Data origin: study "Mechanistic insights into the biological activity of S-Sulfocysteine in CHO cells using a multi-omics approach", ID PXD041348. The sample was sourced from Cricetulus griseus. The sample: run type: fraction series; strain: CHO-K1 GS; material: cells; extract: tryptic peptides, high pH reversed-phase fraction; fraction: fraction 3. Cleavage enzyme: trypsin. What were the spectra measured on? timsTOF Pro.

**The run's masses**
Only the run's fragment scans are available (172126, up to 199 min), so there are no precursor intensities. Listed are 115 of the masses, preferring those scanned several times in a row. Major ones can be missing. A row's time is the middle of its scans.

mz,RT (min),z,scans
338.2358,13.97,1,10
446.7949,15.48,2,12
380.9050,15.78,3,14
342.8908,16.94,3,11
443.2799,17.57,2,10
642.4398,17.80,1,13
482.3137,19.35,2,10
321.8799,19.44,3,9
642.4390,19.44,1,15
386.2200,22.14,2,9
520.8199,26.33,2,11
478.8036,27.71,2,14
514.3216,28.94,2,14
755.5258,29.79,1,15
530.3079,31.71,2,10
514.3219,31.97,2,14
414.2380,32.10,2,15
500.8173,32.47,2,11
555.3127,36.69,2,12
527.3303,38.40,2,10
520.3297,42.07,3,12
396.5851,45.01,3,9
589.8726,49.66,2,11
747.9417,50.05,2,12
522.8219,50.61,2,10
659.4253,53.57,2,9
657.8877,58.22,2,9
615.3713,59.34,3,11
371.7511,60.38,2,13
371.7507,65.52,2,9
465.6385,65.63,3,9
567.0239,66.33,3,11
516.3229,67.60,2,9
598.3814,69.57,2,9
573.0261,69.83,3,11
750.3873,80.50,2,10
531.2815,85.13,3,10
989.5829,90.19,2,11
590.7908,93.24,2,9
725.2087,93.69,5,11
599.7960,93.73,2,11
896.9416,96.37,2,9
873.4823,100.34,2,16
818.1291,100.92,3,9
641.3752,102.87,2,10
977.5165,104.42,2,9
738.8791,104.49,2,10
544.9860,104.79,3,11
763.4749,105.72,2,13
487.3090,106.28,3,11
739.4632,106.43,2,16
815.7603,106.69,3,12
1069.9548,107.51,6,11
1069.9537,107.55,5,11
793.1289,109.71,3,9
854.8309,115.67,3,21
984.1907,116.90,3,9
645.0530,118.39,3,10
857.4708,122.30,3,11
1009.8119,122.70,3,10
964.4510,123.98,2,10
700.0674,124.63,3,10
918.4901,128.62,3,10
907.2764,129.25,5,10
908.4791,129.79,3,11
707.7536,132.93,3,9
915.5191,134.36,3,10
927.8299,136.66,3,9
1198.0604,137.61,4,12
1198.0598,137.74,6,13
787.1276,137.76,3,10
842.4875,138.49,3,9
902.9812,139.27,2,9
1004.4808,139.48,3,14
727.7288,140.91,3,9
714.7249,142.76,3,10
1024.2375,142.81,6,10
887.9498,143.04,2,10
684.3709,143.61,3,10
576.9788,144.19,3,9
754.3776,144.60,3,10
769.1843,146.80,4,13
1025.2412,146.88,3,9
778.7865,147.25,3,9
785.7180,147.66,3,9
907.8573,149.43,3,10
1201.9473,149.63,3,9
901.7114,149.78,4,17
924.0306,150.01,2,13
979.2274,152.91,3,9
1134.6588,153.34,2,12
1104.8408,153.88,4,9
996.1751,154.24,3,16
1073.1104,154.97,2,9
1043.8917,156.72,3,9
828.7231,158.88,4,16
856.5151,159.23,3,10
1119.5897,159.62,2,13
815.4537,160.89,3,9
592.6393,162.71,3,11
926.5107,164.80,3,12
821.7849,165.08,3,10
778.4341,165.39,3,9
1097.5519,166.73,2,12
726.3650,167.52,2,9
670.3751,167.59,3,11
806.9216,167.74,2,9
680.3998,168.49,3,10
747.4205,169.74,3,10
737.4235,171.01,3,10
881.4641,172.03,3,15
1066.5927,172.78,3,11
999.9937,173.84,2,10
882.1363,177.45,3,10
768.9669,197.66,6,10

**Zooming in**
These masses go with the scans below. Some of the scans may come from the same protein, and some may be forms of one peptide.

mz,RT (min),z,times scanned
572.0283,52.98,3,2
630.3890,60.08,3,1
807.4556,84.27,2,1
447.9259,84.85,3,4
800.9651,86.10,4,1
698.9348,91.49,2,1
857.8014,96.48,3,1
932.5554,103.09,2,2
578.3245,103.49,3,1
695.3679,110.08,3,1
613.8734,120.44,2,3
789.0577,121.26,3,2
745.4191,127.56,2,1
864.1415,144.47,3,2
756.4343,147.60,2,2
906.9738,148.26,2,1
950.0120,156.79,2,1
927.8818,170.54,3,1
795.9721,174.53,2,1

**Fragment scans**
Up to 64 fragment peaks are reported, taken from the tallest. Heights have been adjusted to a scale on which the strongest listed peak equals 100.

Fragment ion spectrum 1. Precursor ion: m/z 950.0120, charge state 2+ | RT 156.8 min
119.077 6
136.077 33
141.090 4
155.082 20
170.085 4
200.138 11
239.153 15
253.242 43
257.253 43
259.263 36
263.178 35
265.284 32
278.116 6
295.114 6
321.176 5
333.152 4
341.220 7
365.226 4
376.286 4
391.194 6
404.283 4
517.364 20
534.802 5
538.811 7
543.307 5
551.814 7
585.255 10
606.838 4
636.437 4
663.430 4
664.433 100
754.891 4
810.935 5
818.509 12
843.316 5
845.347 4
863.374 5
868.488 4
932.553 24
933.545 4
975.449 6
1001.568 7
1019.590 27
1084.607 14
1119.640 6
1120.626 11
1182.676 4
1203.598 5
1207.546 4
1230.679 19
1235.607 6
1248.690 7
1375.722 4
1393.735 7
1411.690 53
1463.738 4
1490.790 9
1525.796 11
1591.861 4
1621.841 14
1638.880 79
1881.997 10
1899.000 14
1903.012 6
Fragment matches: b1 +[+304.2071]-V (404.283), b2 +L (517.364), b3 +F (664.433), b5 +PG (818.509), b6 +N (932.553), b7 +S (1019.590), b8 +T (1120.626), b9 +Q (1248.690), b11 +YN (1525.796), b12 +I (1638.880), b7-H2O (1001.568), b9-H2O (1230.679), b10-H2O (1393.735), b12-NH3 (1621.841), a1 (376.286), a3 (636.437), PG internal (155.082), YN internal (278.116), NIL internal (341.220), YNI internal (391.194), imm(Y) (136.077)
Ranked matches:
- [+304.2071]-VLFPGNSTQYNILE, 99%
Source protein: Microtubule-associated protein 1B (Map1b, A0A8C2MBL3)

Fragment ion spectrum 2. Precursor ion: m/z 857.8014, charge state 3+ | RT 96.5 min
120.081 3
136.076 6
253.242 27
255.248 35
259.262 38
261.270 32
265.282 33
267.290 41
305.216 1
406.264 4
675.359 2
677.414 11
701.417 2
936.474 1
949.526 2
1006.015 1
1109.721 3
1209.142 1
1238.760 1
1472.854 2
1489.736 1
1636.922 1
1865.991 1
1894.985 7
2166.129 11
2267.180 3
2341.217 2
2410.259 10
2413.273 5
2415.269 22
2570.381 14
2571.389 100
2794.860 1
Fragment matches: y3 +PEK[+304.2071] (677.414), y4 +K[+304.2071] (1109.721), y5 +E (1238.760), y6^2 +Y (701.417), y7 +A (1472.854), y13 (2166.129), b1 +[+304.2071]-T (406.264), b4 +PGD (675.359), b6 +FN (936.474), b11 (1894.985), parent (2571.389), imm(F) (120.081), imm(Y) (136.076), intact tag (305.216)
Ranked matches:
- [+304.2071]-TPGDFNYAYEK[+304.2071]PEK[+304.2071], 90%
Source protein: Microtubule-associated protein 1B (Map1b, A0A8C2MBL3)

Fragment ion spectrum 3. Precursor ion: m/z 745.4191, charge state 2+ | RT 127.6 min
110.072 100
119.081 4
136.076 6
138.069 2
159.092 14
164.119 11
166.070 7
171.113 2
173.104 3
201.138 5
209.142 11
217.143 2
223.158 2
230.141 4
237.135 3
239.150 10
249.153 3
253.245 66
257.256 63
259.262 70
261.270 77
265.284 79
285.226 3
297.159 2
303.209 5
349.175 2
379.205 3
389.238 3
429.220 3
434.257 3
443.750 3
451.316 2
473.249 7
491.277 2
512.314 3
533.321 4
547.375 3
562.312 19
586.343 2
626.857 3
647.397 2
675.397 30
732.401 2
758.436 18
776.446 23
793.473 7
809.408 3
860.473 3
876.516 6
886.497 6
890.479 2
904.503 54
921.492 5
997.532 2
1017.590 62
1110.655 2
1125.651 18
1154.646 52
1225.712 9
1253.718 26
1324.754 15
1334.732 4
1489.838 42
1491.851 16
Fragment matches: y4 (473.249), b1 +[+304.2071]-E (434.257), b2 +G (491.277), b3 +A (562.312), b4 +L (675.397), b5 +T (776.446), b6 +Q (904.503), b7 +L (1017.590), b8 +H (1154.646), b9 +V (1253.718), b10 +A (1324.754), b5-H2O (758.436), b6-H2O (886.497), a9 (1225.712), parent (1489.838), VA internal (171.113), HV internal (237.135), QLH internal (379.205), imm(H) (110.072)
Ranked matches:
- [+304.2071]-EGALTQLHVAF, 99%
Source protein: NADPH--hemoprotein reductase (H671_4g12242, A0A061I6Y1)

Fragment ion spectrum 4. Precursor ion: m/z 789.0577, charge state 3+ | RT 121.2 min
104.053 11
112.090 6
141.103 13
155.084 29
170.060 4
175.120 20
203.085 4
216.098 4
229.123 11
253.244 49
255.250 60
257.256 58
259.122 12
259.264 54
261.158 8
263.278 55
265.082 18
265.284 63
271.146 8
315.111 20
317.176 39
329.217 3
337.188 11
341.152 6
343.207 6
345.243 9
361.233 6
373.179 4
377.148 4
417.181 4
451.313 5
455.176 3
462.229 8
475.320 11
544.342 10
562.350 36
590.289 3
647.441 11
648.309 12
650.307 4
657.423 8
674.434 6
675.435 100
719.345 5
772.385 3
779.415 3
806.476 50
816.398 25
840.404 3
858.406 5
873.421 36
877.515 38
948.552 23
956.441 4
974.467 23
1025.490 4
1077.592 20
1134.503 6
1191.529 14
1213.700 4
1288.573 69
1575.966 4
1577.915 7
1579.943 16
Fragment matches: y1 +R (175.120), y4 +ESA (462.229), y5 +W (648.309), y6 +A (719.345), y7 +P (816.398), y8 +G (873.421), y9 +T (974.467), y10 +C[+57.0215] (1134.503), y11 +G (1191.529), y12 +P (1288.573), b2 +[+304.2071]-GI (475.320), b3 +S (562.350), b4 +I (675.435), b5 +M (806.476), b6 +A (877.515), b7 +A (948.552), b8 +E (1077.592), b3-H2O (544.342), b4-H2O (657.423), a4 (647.441), MA internal (203.085), PGC[+57.0215] internal (315.111), imm(M) (104.053)
Ranked matches:
- [+304.2071]-GISIMAAEPGC[+57.0215]TGPAWESAR, 99%
Source protein: Spartin (H671_1g1417, A0A061IPX9)

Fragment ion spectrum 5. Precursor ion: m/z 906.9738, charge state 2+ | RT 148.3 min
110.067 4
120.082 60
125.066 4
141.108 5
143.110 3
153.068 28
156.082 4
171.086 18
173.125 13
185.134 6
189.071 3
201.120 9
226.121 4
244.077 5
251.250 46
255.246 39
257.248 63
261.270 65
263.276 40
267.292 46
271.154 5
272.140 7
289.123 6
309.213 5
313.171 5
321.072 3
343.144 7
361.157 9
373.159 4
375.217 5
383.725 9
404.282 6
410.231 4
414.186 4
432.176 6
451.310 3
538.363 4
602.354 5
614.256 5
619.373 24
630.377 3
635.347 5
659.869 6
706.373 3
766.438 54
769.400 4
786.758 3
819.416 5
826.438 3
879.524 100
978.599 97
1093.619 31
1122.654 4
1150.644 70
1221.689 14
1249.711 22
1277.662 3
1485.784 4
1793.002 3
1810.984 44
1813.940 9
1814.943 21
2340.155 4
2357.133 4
Fragment matches: b1 +[+304.2071]-V (404.282), b3 +SQ (619.373), b4 +F (766.438), b5 +L (879.524), b6 +V (978.599), b7 +D (1093.619), b8 +G (1150.644), b9 +V (1249.711), imm(F) (120.082)
Ranked matches:
- [+304.2071]-VSQFLVDGVC[+57.0215]TVAN, 99%
Source protein: Spartin (H671_1g1417, A0A061IPX9)

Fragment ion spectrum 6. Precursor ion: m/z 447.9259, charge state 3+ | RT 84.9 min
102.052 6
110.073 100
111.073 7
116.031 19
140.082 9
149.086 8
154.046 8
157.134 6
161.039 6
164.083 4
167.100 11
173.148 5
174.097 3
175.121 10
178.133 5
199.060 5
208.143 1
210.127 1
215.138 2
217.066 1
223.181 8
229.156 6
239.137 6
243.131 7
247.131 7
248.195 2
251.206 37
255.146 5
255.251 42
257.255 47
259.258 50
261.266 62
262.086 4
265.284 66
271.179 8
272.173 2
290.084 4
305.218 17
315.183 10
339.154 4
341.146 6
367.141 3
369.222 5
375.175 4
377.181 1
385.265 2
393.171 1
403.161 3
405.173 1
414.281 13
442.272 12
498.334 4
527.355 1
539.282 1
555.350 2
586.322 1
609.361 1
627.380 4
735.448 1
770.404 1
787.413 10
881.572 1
Fragment matches: y1 +R (175.121), y2 +P (272.173), y4 +LL (498.334), y5 +E (627.380), y6 +C[+57.0215] (787.413), b1 +[+304.2071]-H (442.272), b2 +L (555.350), y2-NH3 (255.146), y5-H2O (609.361), a1 (414.281), a2 (527.355), LC[+57.0215]E internal (403.161), imm(H) (110.073)
Ranked matches:
- [+304.2071]-HLC[+57.0215]ELLPR, 75%
Source protein: NADPH--hemoprotein reductase (H671_4g12242, A0A061I6Y1), if the peptide is right

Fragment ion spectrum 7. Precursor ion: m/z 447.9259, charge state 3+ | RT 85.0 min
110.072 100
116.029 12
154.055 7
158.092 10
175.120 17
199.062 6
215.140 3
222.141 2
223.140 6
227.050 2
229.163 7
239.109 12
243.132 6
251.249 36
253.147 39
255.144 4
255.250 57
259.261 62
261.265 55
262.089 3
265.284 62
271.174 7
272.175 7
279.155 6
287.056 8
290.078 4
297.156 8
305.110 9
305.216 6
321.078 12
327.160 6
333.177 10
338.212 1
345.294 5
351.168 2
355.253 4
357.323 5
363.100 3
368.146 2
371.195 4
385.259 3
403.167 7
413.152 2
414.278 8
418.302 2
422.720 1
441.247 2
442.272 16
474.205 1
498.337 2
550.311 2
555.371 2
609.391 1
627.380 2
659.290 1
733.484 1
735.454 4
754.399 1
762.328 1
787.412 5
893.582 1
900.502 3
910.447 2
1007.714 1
Fragment matches: y1 +R (175.120), y2 +P (272.175), y3 +L (385.259), y4 +L (498.337), y5 +E (627.380), y6 +C[+57.0215] (787.412), y7 +L (900.502), b1 +[+304.2071]-H (442.272), b4^2 +LC[+57.0215]E (422.720), y1-NH3 (158.092), y2-NH3 (255.144), a1 (414.278), LC[+57.0215]E internal (403.167), imm(H) (110.072), intact tag (305.216)
Ranked matches:
- [+304.2071]-HLC[+57.0215]ELLPR, 95%
Source protein: NADPH--hemoprotein reductase (H671_4g12242, A0A061I6Y1)

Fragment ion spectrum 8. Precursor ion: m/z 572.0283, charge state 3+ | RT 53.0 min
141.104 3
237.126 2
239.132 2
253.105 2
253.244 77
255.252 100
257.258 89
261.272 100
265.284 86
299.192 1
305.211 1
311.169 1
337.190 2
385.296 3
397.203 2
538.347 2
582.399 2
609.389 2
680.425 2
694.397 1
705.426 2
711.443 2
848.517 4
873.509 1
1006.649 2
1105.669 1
Fragment matches: y2 +SK[+304.2071] (538.347), y3 +A (609.389), y4 +A (680.425), y6 +PA (848.517), b5 (1105.669)
Ranked matches:
- [+304.2071]-K[+304.2071]EPAAASK[+304.2071], 90%
Source protein: Microtubule-associated protein 1B (Map1b, A0A8C2MBL3)

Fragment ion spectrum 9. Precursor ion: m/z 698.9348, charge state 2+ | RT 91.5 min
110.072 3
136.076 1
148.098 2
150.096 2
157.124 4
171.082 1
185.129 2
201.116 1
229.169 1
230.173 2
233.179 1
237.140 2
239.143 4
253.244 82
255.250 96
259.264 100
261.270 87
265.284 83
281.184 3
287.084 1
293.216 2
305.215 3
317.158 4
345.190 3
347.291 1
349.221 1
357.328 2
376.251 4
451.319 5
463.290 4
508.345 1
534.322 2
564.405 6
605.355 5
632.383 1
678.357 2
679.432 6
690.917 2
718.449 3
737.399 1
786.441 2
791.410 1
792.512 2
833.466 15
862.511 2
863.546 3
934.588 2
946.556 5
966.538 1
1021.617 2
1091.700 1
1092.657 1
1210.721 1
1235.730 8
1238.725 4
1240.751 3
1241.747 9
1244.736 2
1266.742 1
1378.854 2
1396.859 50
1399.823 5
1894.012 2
Fragment matches: y1 +K[+304.2071] (451.319), y2 +I (564.405), y3 +D (679.432), y4 +L (792.512), y5 +A (863.546), y6 +A (934.588), y7 +S (1021.617), b1 +[+304.2071]-A (376.251), b2 +S (463.290), b3 +A (534.322), b4 +A (605.355), b5 +L (718.449), b6 +D (833.466), b7 +I (946.556), parent (1396.859), intact tag (305.215)
Ranked matches:
- [+304.2071]-ASAALDIK[+304.2071], 90%
Source protein: Microtubule-associated protein 1B (Map1b, A0A8C2MBL3)

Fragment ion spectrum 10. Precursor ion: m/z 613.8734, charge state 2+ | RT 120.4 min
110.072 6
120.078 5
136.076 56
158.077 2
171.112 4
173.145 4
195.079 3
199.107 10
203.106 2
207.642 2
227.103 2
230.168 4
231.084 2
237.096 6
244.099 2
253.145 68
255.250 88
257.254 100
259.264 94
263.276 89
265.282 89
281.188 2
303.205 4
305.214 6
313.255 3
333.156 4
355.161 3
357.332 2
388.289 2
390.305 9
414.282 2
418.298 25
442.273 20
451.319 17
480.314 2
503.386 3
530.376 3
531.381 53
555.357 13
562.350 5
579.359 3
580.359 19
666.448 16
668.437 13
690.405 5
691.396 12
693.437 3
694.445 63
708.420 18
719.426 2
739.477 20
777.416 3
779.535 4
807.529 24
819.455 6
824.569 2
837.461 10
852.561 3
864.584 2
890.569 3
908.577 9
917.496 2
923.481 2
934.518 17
Fragment matches: b1 +[+304.2071]-H (442.273), b2 +I (555.357), b3 +L (668.437), b4 +A (739.477), b5 +I (852.561), a1 (414.282), a5 (824.569), imm(H) (110.072), intact tag (305.214)
Ranked matches:
- [+304.2071]-HILAILQD, 35%
Source protein: NADPH--hemoprotein reductase (H671_4g12242, A0A061I6Y1), if the peptide is right

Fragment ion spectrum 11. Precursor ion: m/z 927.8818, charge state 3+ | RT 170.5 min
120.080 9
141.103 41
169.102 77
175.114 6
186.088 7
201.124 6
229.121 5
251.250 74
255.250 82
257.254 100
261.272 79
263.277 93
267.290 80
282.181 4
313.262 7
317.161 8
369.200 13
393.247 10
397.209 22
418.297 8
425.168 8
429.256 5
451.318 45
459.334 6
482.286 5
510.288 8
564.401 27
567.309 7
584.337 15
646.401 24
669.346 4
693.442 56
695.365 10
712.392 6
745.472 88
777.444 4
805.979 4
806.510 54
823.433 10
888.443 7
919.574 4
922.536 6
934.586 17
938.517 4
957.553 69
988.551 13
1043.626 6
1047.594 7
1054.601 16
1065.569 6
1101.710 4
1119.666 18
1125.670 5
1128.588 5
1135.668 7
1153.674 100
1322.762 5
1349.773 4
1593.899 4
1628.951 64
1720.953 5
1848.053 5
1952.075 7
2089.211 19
Fragment matches: y1 +K[+304.2071] (451.318), y2 +I (564.401), y3 +E (693.442), y5 +QL (934.586), y7 +GQ (1119.666), y12 (1628.951), b1 +[+304.2071]-L (418.297), b3 +ID (646.401), b4 +V (745.472), b6 +PD (957.553), b7 +P (1054.601), b8 +V (1153.674), b15 (1848.053), y12-H2O^2 (805.979), b8-H2O (1135.668), PAL internal (282.181), PALD internal (397.209), PALDL internal (510.288), PALDLG internal (567.309)
Ranked matches:
- [+304.2071]-LIDVPDPVPALDLGQQLEIK[+304.2071], 99%
Source protein: Homeobox protein cut-like (Cux1, A0A9J7JNA6)

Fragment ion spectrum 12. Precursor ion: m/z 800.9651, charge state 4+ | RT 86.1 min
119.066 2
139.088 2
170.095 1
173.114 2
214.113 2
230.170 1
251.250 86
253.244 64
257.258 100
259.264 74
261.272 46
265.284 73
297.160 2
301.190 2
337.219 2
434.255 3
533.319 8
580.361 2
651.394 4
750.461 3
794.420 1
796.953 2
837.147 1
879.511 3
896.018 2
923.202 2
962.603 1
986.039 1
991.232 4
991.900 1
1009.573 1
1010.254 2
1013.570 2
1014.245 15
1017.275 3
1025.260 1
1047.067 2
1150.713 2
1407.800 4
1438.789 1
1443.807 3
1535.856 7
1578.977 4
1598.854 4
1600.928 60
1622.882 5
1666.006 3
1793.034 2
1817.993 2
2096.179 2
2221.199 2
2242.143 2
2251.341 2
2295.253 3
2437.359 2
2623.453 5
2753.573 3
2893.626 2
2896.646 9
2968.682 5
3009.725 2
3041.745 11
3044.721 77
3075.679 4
Fragment matches: y2 +EK[+304.2071] (580.361), y3 +A (651.394), y4 +V (750.461), y5 +E (879.511), y9 (1578.977), y10 +S (1666.006), y17^3 (923.202), b1 +[+304.2071]-E (434.255), b2 +V (533.319), b7 (1407.800), b8 +Q (1535.856), b9 +S (1622.882), b12 +PVK[+304.2071] (2251.341), parent^2 (1600.928)
Ranked matches:
- [+304.2071]-EVPSK[+304.2071]EEQSPVK[+304.2071]AEVAEK[+304.2071], 90%
Source protein: Microtubule-associated protein 1B (Map1b, A0A8C2MBL3)

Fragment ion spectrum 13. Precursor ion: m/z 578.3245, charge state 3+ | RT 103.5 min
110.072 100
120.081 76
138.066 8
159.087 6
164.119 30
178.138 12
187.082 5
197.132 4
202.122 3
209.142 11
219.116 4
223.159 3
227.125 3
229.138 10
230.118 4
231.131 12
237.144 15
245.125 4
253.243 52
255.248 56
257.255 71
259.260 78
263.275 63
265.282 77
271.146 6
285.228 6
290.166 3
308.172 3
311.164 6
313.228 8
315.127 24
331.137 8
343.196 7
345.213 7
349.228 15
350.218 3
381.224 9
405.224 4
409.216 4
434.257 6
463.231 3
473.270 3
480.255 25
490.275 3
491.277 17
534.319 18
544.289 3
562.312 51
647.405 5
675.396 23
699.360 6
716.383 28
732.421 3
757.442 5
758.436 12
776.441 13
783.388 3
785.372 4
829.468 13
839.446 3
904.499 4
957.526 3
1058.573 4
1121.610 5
Compared with scan 3, this peptide measures about 243.13 Da heavier. Recurring here: that scan's b1, b2, b3, b4, b5 and b6. Moved by the same mass: scan 3's y4 to 716.383 (y6 here).
Fragment matches: y3 +FSR (409.216), y4 +A (480.255), y5^2 +V (290.166), y6 +H (716.383), y7 +L (829.468), y8 +Q (957.526), y9 +T (1058.573), b1 +[+304.2071]-E (434.257), b2 +G (491.277), b3 +A (562.312), b4 +L (675.396), b5 +T (776.441), b6 +Q (904.499), y2-NH3 (245.125), y4-NH3 (463.231), y6-NH3 (699.360), b2-H2O (473.270), b5-H2O (758.436), a3 (534.319), a4 (647.405), HVA internal (308.172), LTQ internal (343.196), LHV internal (350.218), imm(H) (110.072), imm(F) (120.081)
Ranked matches:
- [+304.2071]-EGALTQLHVAFSR, 99%
Source protein: NADPH--hemoprotein reductase (H671_4g12242, A0A061I6Y1)

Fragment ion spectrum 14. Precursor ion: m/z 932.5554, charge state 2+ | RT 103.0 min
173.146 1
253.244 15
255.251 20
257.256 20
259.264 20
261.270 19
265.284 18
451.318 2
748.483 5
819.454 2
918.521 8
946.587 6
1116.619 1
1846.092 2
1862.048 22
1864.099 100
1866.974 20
Fragment matches: y1 +K[+304.2071] (451.318), y4 +PTV (748.483), y6 +PT (946.587), b5 (819.454), b6 +V (918.521), b8 +PT (1116.619), parent (1864.099)
Ranked matches:
- [+304.2071]-DLTGQVPTPTVK[+304.2071], 90%
Source protein: Microtubule-associated protein 1B (Map1b, A0A8C2MBL3)

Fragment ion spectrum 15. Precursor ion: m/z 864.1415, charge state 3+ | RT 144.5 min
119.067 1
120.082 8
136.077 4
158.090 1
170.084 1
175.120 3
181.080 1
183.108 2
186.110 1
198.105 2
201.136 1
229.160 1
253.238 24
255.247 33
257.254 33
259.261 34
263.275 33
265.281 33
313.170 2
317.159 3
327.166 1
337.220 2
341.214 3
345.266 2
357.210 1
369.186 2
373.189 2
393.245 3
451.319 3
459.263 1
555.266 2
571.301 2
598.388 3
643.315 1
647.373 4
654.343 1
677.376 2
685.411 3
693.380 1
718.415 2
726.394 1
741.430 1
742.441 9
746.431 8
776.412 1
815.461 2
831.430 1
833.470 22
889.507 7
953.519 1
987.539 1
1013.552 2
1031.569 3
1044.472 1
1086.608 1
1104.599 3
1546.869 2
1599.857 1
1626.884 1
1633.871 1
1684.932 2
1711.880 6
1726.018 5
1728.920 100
Fragment matches: y1 +K[+304.2071] (451.319), y2 +F (598.388), y3 +S (685.411), y4 +G (742.441), y5 +F (889.507), y7 +SQ (1104.599), b4 (647.373), b5 +V (746.431), b6 +S (833.470), b8 +PT (1031.569), b6-H2O (815.461), b8-H2O (1013.552), imm(F) (120.082)
Ranked matches:
- [+304.2071]-LGGDVSPTQIDVSQFGSFK[+304.2071], 99%
Source protein: Microtubule-associated protein 1B (Map1b, A0A8C2MBL3)

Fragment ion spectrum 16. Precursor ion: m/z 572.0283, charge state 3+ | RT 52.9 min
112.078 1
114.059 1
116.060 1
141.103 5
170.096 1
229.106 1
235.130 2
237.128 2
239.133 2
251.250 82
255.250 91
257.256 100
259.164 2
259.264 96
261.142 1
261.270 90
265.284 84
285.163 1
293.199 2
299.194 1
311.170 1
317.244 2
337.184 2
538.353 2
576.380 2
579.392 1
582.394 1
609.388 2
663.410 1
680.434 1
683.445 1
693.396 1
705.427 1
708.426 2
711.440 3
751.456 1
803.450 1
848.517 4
The same precursor as scan 8 and at about the same time. Recurring here: scan 8's y2, y3, y4 and y6.
Fragment matches: y2 +SK[+304.2071] (538.353), y3 +A (609.388), y4 +A (680.434), y5 +A (751.456), y6 +P (848.517), y4-NH3 (663.410)
Ranked matches:
- [+304.2071]-K[+304.2071]EPAAASK[+304.2071], 90%
Source protein: Microtubule-associated protein 1B (Map1b, A0A8C2MBL3)

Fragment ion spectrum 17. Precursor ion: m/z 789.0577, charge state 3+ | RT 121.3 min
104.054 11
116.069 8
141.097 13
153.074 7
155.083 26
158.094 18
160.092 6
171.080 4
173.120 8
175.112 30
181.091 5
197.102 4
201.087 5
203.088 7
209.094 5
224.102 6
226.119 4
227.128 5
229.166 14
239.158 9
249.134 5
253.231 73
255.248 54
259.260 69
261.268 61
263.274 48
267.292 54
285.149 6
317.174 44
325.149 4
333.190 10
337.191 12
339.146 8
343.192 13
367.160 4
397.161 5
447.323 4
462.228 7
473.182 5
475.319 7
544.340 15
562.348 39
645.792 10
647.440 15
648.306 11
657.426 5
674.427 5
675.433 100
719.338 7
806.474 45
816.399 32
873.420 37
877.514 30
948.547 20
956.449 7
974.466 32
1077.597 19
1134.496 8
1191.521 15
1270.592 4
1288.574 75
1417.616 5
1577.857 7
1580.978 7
The same precursor as scan 4 and at about the same time. Shared peaks include scan 4's y5, y6, y7, y8, y9, y10, y11 and y12.
Fragment matches: y3 +SAR (333.190), y4 +E (462.228), y5 +W (648.306), y6 +A (719.338), y7 +P (816.399), y8 +G (873.420), y9 +T (974.466), y10 +C[+57.0215] (1134.496), y11 +G (1191.521), y12 +P (1288.574), y13 +E (1417.616), b2 +[+304.2071]-GI (475.319), b3 +S (562.348), b4 +I (675.433), b5 +M (806.474), b6 +A (877.514), b7 +A (948.547), b8 +E (1077.597), y1-NH3 (158.094), y9-H2O (956.449), b3-H2O (544.340), b4-H2O (657.426), a2 (447.323), a4 (647.440), PG internal (155.083), AE internal (201.087), GPA internal (226.119), PGC[+57.0215]TG internal (473.182), imm(M) (104.054)
Ranked matches:
- [+304.2071]-GISIMAAEPGC[+57.0215]TGPAWESAR, 99%
Source protein: Spartin (H671_1g1417, A0A061IPX9)

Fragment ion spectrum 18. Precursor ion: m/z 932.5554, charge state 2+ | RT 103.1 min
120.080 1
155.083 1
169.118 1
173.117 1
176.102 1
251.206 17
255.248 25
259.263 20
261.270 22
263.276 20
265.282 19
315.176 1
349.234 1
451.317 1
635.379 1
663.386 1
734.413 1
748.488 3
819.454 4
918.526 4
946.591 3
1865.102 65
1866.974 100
Same precursor as scan 14 and at about the same time. Recurring here: that scan's b5, b6, y1, y4 and y6.
Fragment matches: y1 +K[+304.2071] (451.317), y4 +PTV (748.488), y6 +PT (946.591), b5 (819.454), b6 +V (918.526)
Ranked matches:
- [+304.2071]-DLTGQVPTPTVK[+304.2071], 90%
Source protein: Microtubule-associated protein 1B (Map1b, A0A8C2MBL3)

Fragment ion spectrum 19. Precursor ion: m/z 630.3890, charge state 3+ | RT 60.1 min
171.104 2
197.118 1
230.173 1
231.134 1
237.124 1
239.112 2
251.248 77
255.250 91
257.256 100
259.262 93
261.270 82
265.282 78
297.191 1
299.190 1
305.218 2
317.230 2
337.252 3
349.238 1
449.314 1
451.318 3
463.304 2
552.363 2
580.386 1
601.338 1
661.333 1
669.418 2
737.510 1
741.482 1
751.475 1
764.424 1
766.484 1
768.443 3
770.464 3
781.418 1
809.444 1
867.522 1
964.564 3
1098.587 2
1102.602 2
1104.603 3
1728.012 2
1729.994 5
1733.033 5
Fragment matches: y1 +K[+304.2071] (451.318), y2 +T (552.363), y4 +SE (768.443), y5 +V (867.522), y6 +P (964.564), b1 +[+304.2071]-K[+304.2071] (737.510), b3^2 +ST (463.304)
Ranked matches:
- [+304.2071]-K[+304.2071]STPVSETK[+304.2071], 90%
Source protein: Microtubule-associated protein 1B (Map1b, A0A8C2MBL3)

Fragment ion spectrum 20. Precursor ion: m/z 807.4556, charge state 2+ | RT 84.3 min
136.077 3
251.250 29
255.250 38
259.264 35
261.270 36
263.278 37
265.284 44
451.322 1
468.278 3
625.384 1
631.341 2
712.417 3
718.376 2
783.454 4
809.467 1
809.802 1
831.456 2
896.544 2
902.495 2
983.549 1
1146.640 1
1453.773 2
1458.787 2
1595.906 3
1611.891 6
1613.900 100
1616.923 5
Fragment matches: y1 +K[+304.2071] (451.322), y3 +SS (625.384), y4 +S (712.417), y5 +A (783.454), y6 +I (896.544), y8 +YS (1146.640), b1 +[+304.2071]-Y (468.278), b2 +Y (631.341), b3 +S (718.376), b4 +I (831.456), b5 +A (902.495), parent (1613.900), imm(Y) (136.077)
Ranked matches:
- [+304.2071]-YYSIASSSK[+304.2071], 90%
Source protein: NADPH--hemoprotein reductase (H671_4g12242, A0A061I6Y1)

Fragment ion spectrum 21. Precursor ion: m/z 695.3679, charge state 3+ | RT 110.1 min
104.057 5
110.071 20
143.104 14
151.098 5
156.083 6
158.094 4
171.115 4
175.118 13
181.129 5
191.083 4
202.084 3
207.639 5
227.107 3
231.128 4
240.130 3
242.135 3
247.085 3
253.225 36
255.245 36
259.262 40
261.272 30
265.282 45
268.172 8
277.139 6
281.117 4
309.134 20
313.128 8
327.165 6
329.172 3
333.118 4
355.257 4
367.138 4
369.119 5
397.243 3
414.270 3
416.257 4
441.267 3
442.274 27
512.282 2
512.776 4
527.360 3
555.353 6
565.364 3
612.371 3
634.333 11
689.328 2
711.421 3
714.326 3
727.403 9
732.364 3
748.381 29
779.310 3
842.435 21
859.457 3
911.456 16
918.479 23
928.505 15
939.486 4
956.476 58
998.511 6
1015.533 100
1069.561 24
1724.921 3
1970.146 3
Fragment matches: y1 +R (175.118), y3 +LQ (416.257), y5 +SM (634.333), y6 +N (748.381), y8 +GI (918.479), y9 +P (1015.533), b1 +[+304.2071]-H (442.274), b2 +I (555.353), b3 +G (612.371), b4 +D (727.403), b5 +D (842.435), b6 +N (956.476), b7 +L (1069.561), y1-NH3 (158.094), y9-NH3 (998.511), a2 (527.360), imm(H) (110.071)
Ranked matches:
- [+304.2071]-HIGDDNLPGINSMLQR, 99%
Source protein: Microtubule-associated protein 1B (Map1b, A0A8C2MBL3)

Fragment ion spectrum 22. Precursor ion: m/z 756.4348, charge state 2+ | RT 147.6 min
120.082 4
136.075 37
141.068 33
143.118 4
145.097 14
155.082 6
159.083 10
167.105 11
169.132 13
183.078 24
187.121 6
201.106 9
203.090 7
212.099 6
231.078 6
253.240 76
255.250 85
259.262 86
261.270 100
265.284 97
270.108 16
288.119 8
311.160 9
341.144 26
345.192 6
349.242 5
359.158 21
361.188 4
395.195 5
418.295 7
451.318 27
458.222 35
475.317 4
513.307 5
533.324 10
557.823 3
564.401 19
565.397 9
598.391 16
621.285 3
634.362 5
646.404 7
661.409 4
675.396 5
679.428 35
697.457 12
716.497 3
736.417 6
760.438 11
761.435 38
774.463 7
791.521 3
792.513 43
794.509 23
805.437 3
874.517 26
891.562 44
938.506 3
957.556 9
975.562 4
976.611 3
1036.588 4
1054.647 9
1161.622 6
Fragment matches: y1 +K[+304.2071] (451.318), y2 +L (564.401), y3 +D (679.428), y4 +L (792.513), y6 +YV (1054.647), b3 +[+42.0106]-SAS (288.119), b4 +A (359.158), b5 +V (458.222), b6 +Y (621.285), b2-H2O (183.078), b3-H2O (270.108), b4-H2O (341.144), imm(Y) (136.075)
Ranked matches:
- [+42.0106]-SASAVYVLDLK[+304.2071], 99%
Source protein: AP-1 complex subunit mu-1-like protein (H671_1g1642, A0A061IMF9)
Apparently also in the isolation window: [+304.2071]-LDLDLTADSQPPVFK[+304.2071] [z=3] - b2 (533.324), b3 (646.404), y3 (697.457), b4 (761.435), y4 (794.509), b5 (874.517), y5 (891.562), b6 (975.562), b8 (1161.622)

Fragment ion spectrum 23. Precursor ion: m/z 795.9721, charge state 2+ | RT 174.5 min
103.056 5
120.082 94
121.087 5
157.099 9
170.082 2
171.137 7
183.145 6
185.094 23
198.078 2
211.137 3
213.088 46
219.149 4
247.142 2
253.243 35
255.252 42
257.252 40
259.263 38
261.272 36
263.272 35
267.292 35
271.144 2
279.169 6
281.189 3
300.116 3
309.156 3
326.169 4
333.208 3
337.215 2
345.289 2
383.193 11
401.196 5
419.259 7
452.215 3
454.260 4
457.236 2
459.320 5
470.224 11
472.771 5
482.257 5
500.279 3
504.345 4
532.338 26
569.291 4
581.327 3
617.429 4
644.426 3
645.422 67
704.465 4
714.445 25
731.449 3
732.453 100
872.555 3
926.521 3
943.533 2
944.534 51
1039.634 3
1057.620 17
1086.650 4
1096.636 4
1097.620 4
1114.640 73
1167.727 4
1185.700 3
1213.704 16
Fragment matches: y2 +FL (279.169), b1 +[+304.2071]-N (419.259), b2 +L (532.338), b3 +I (645.422), b4 +S (732.453), b6 +PD (944.534), b7 +L (1057.620), b8 +G (1114.640), b9 +V (1213.704), b4-H2O (714.445), b6-H2O (926.521), b8-H2O (1096.636), b8-NH3 (1097.620), a2 (504.345), a3 (617.429), a8 (1086.650), PD internal (213.088), VF-CO internal (219.149), VF internal (247.142), SPD internal (300.116), PDL internal (326.169), PDLG internal (383.193), PDLGV internal (482.257), PDLGVV internal (581.327), imm(F) (120.082), imm(F) 13C (121.087)
Ranked matches:
- [+304.2071]-NLISPDLGVVFL, 99%
Source protein: Microtubule-associated protein 1B (Map1b, A0A8C2MBL3)

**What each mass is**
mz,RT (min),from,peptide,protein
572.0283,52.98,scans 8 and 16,[+304.2071]-K[+304.2071]EPAAASK[+304.2071],Map1b
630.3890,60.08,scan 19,[+304.2071]-K[+304.2071]STPVSETK[+304.2071],Map1b
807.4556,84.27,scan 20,[+304.2071]-YYSIASSSK[+304.2071],NADPH--hemoprotein reductase (A0A061I6Y1)
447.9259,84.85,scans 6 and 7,[+304.2071]-HLC[+57.0215]ELLPR,NADPH--hemoprotein reductase (A0A061I6Y1)
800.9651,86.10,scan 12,[+304.2071]-EVPSK[+304.2071]EEQSPVK[+304.2071]AEVAEK[+304.2071],Map1b
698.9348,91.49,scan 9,[+304.2071]-ASAALDIK[+304.2071],Map1b
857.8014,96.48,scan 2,[+304.2071]-TPGDFNYAYEK[+304.2071]PEK[+304.2071],Map1b
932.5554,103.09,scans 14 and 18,[+304.2071]-DLTGQVPTPTVK[+304.2071],Map1b
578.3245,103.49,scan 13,[+304.2071]-EGALTQLHVAFSR,NADPH--hemoprotein reductase (A0A061I6Y1)
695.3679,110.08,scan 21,[+304.2071]-HIGDDNLPGINSMLQR,Map1b
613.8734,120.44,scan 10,[+304.2071]-HILAILQD (only a guess),"NADPH--hemoprotein reductase (A0A061I6Y1), if the peptide is right"
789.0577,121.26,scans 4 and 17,[+304.2071]-GISIMAAEPGC[+57.0215]TGPAWESAR,Spartin (A0A061IPX9)
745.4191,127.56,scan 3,[+304.2071]-EGALTQLHVAF,NADPH--hemoprotein reductase (A0A061I6Y1)
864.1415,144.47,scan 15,[+304.2071]-LGGDVSPTQIDVSQFGSFK[+304.2071],Map1b
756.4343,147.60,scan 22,[+42.0106]-SASAVYVLDLK[+304.2071],AP-1 complex subunit mu-1-like protein (A0A061IMF9)
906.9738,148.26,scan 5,[+304.2071]-VSQFLVDGVC[+57.0215]TVAN,Spartin (A0A061IPX9)
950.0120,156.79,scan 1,[+304.2071]-VLFPGNSTQYNILE,Map1b
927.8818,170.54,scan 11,[+304.2071]-LIDVPDPVPALDLGQQLEIK[+304.2071],Cux1
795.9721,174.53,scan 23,[+304.2071]-NLISPDLGVVFL,Map1b

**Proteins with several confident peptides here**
- Scans 1, 2, 8, 9, 12, 14, 15, 16, 18, 19, 21 and 23: 10 peptides of Microtubule-associated protein 1B (Map1b, A0A8C2MBL3). These scans cover residues 311-326, 348-359, 487-500, 520-531, 606-623, 741-749, 767-774, 1234-1241, 1491-1509 and 1858-1871 of its 2462 residues.
- Scans 3, 7, 13 and 20: 4 peptides of NADPH--hemoprotein reductase (H671_4g12242, A0A061I6Y1). These scans cover residues 633-640, 645-653 and 775-787 of its 801 residues. Scans 6 and 10 may belong here too.
- Scans 4, 5 and 17: 2 peptides of Spartin (H671_1g1417, A0A061IPX9). These scans cover residues 56-75 and 515-528 of its 715 residues.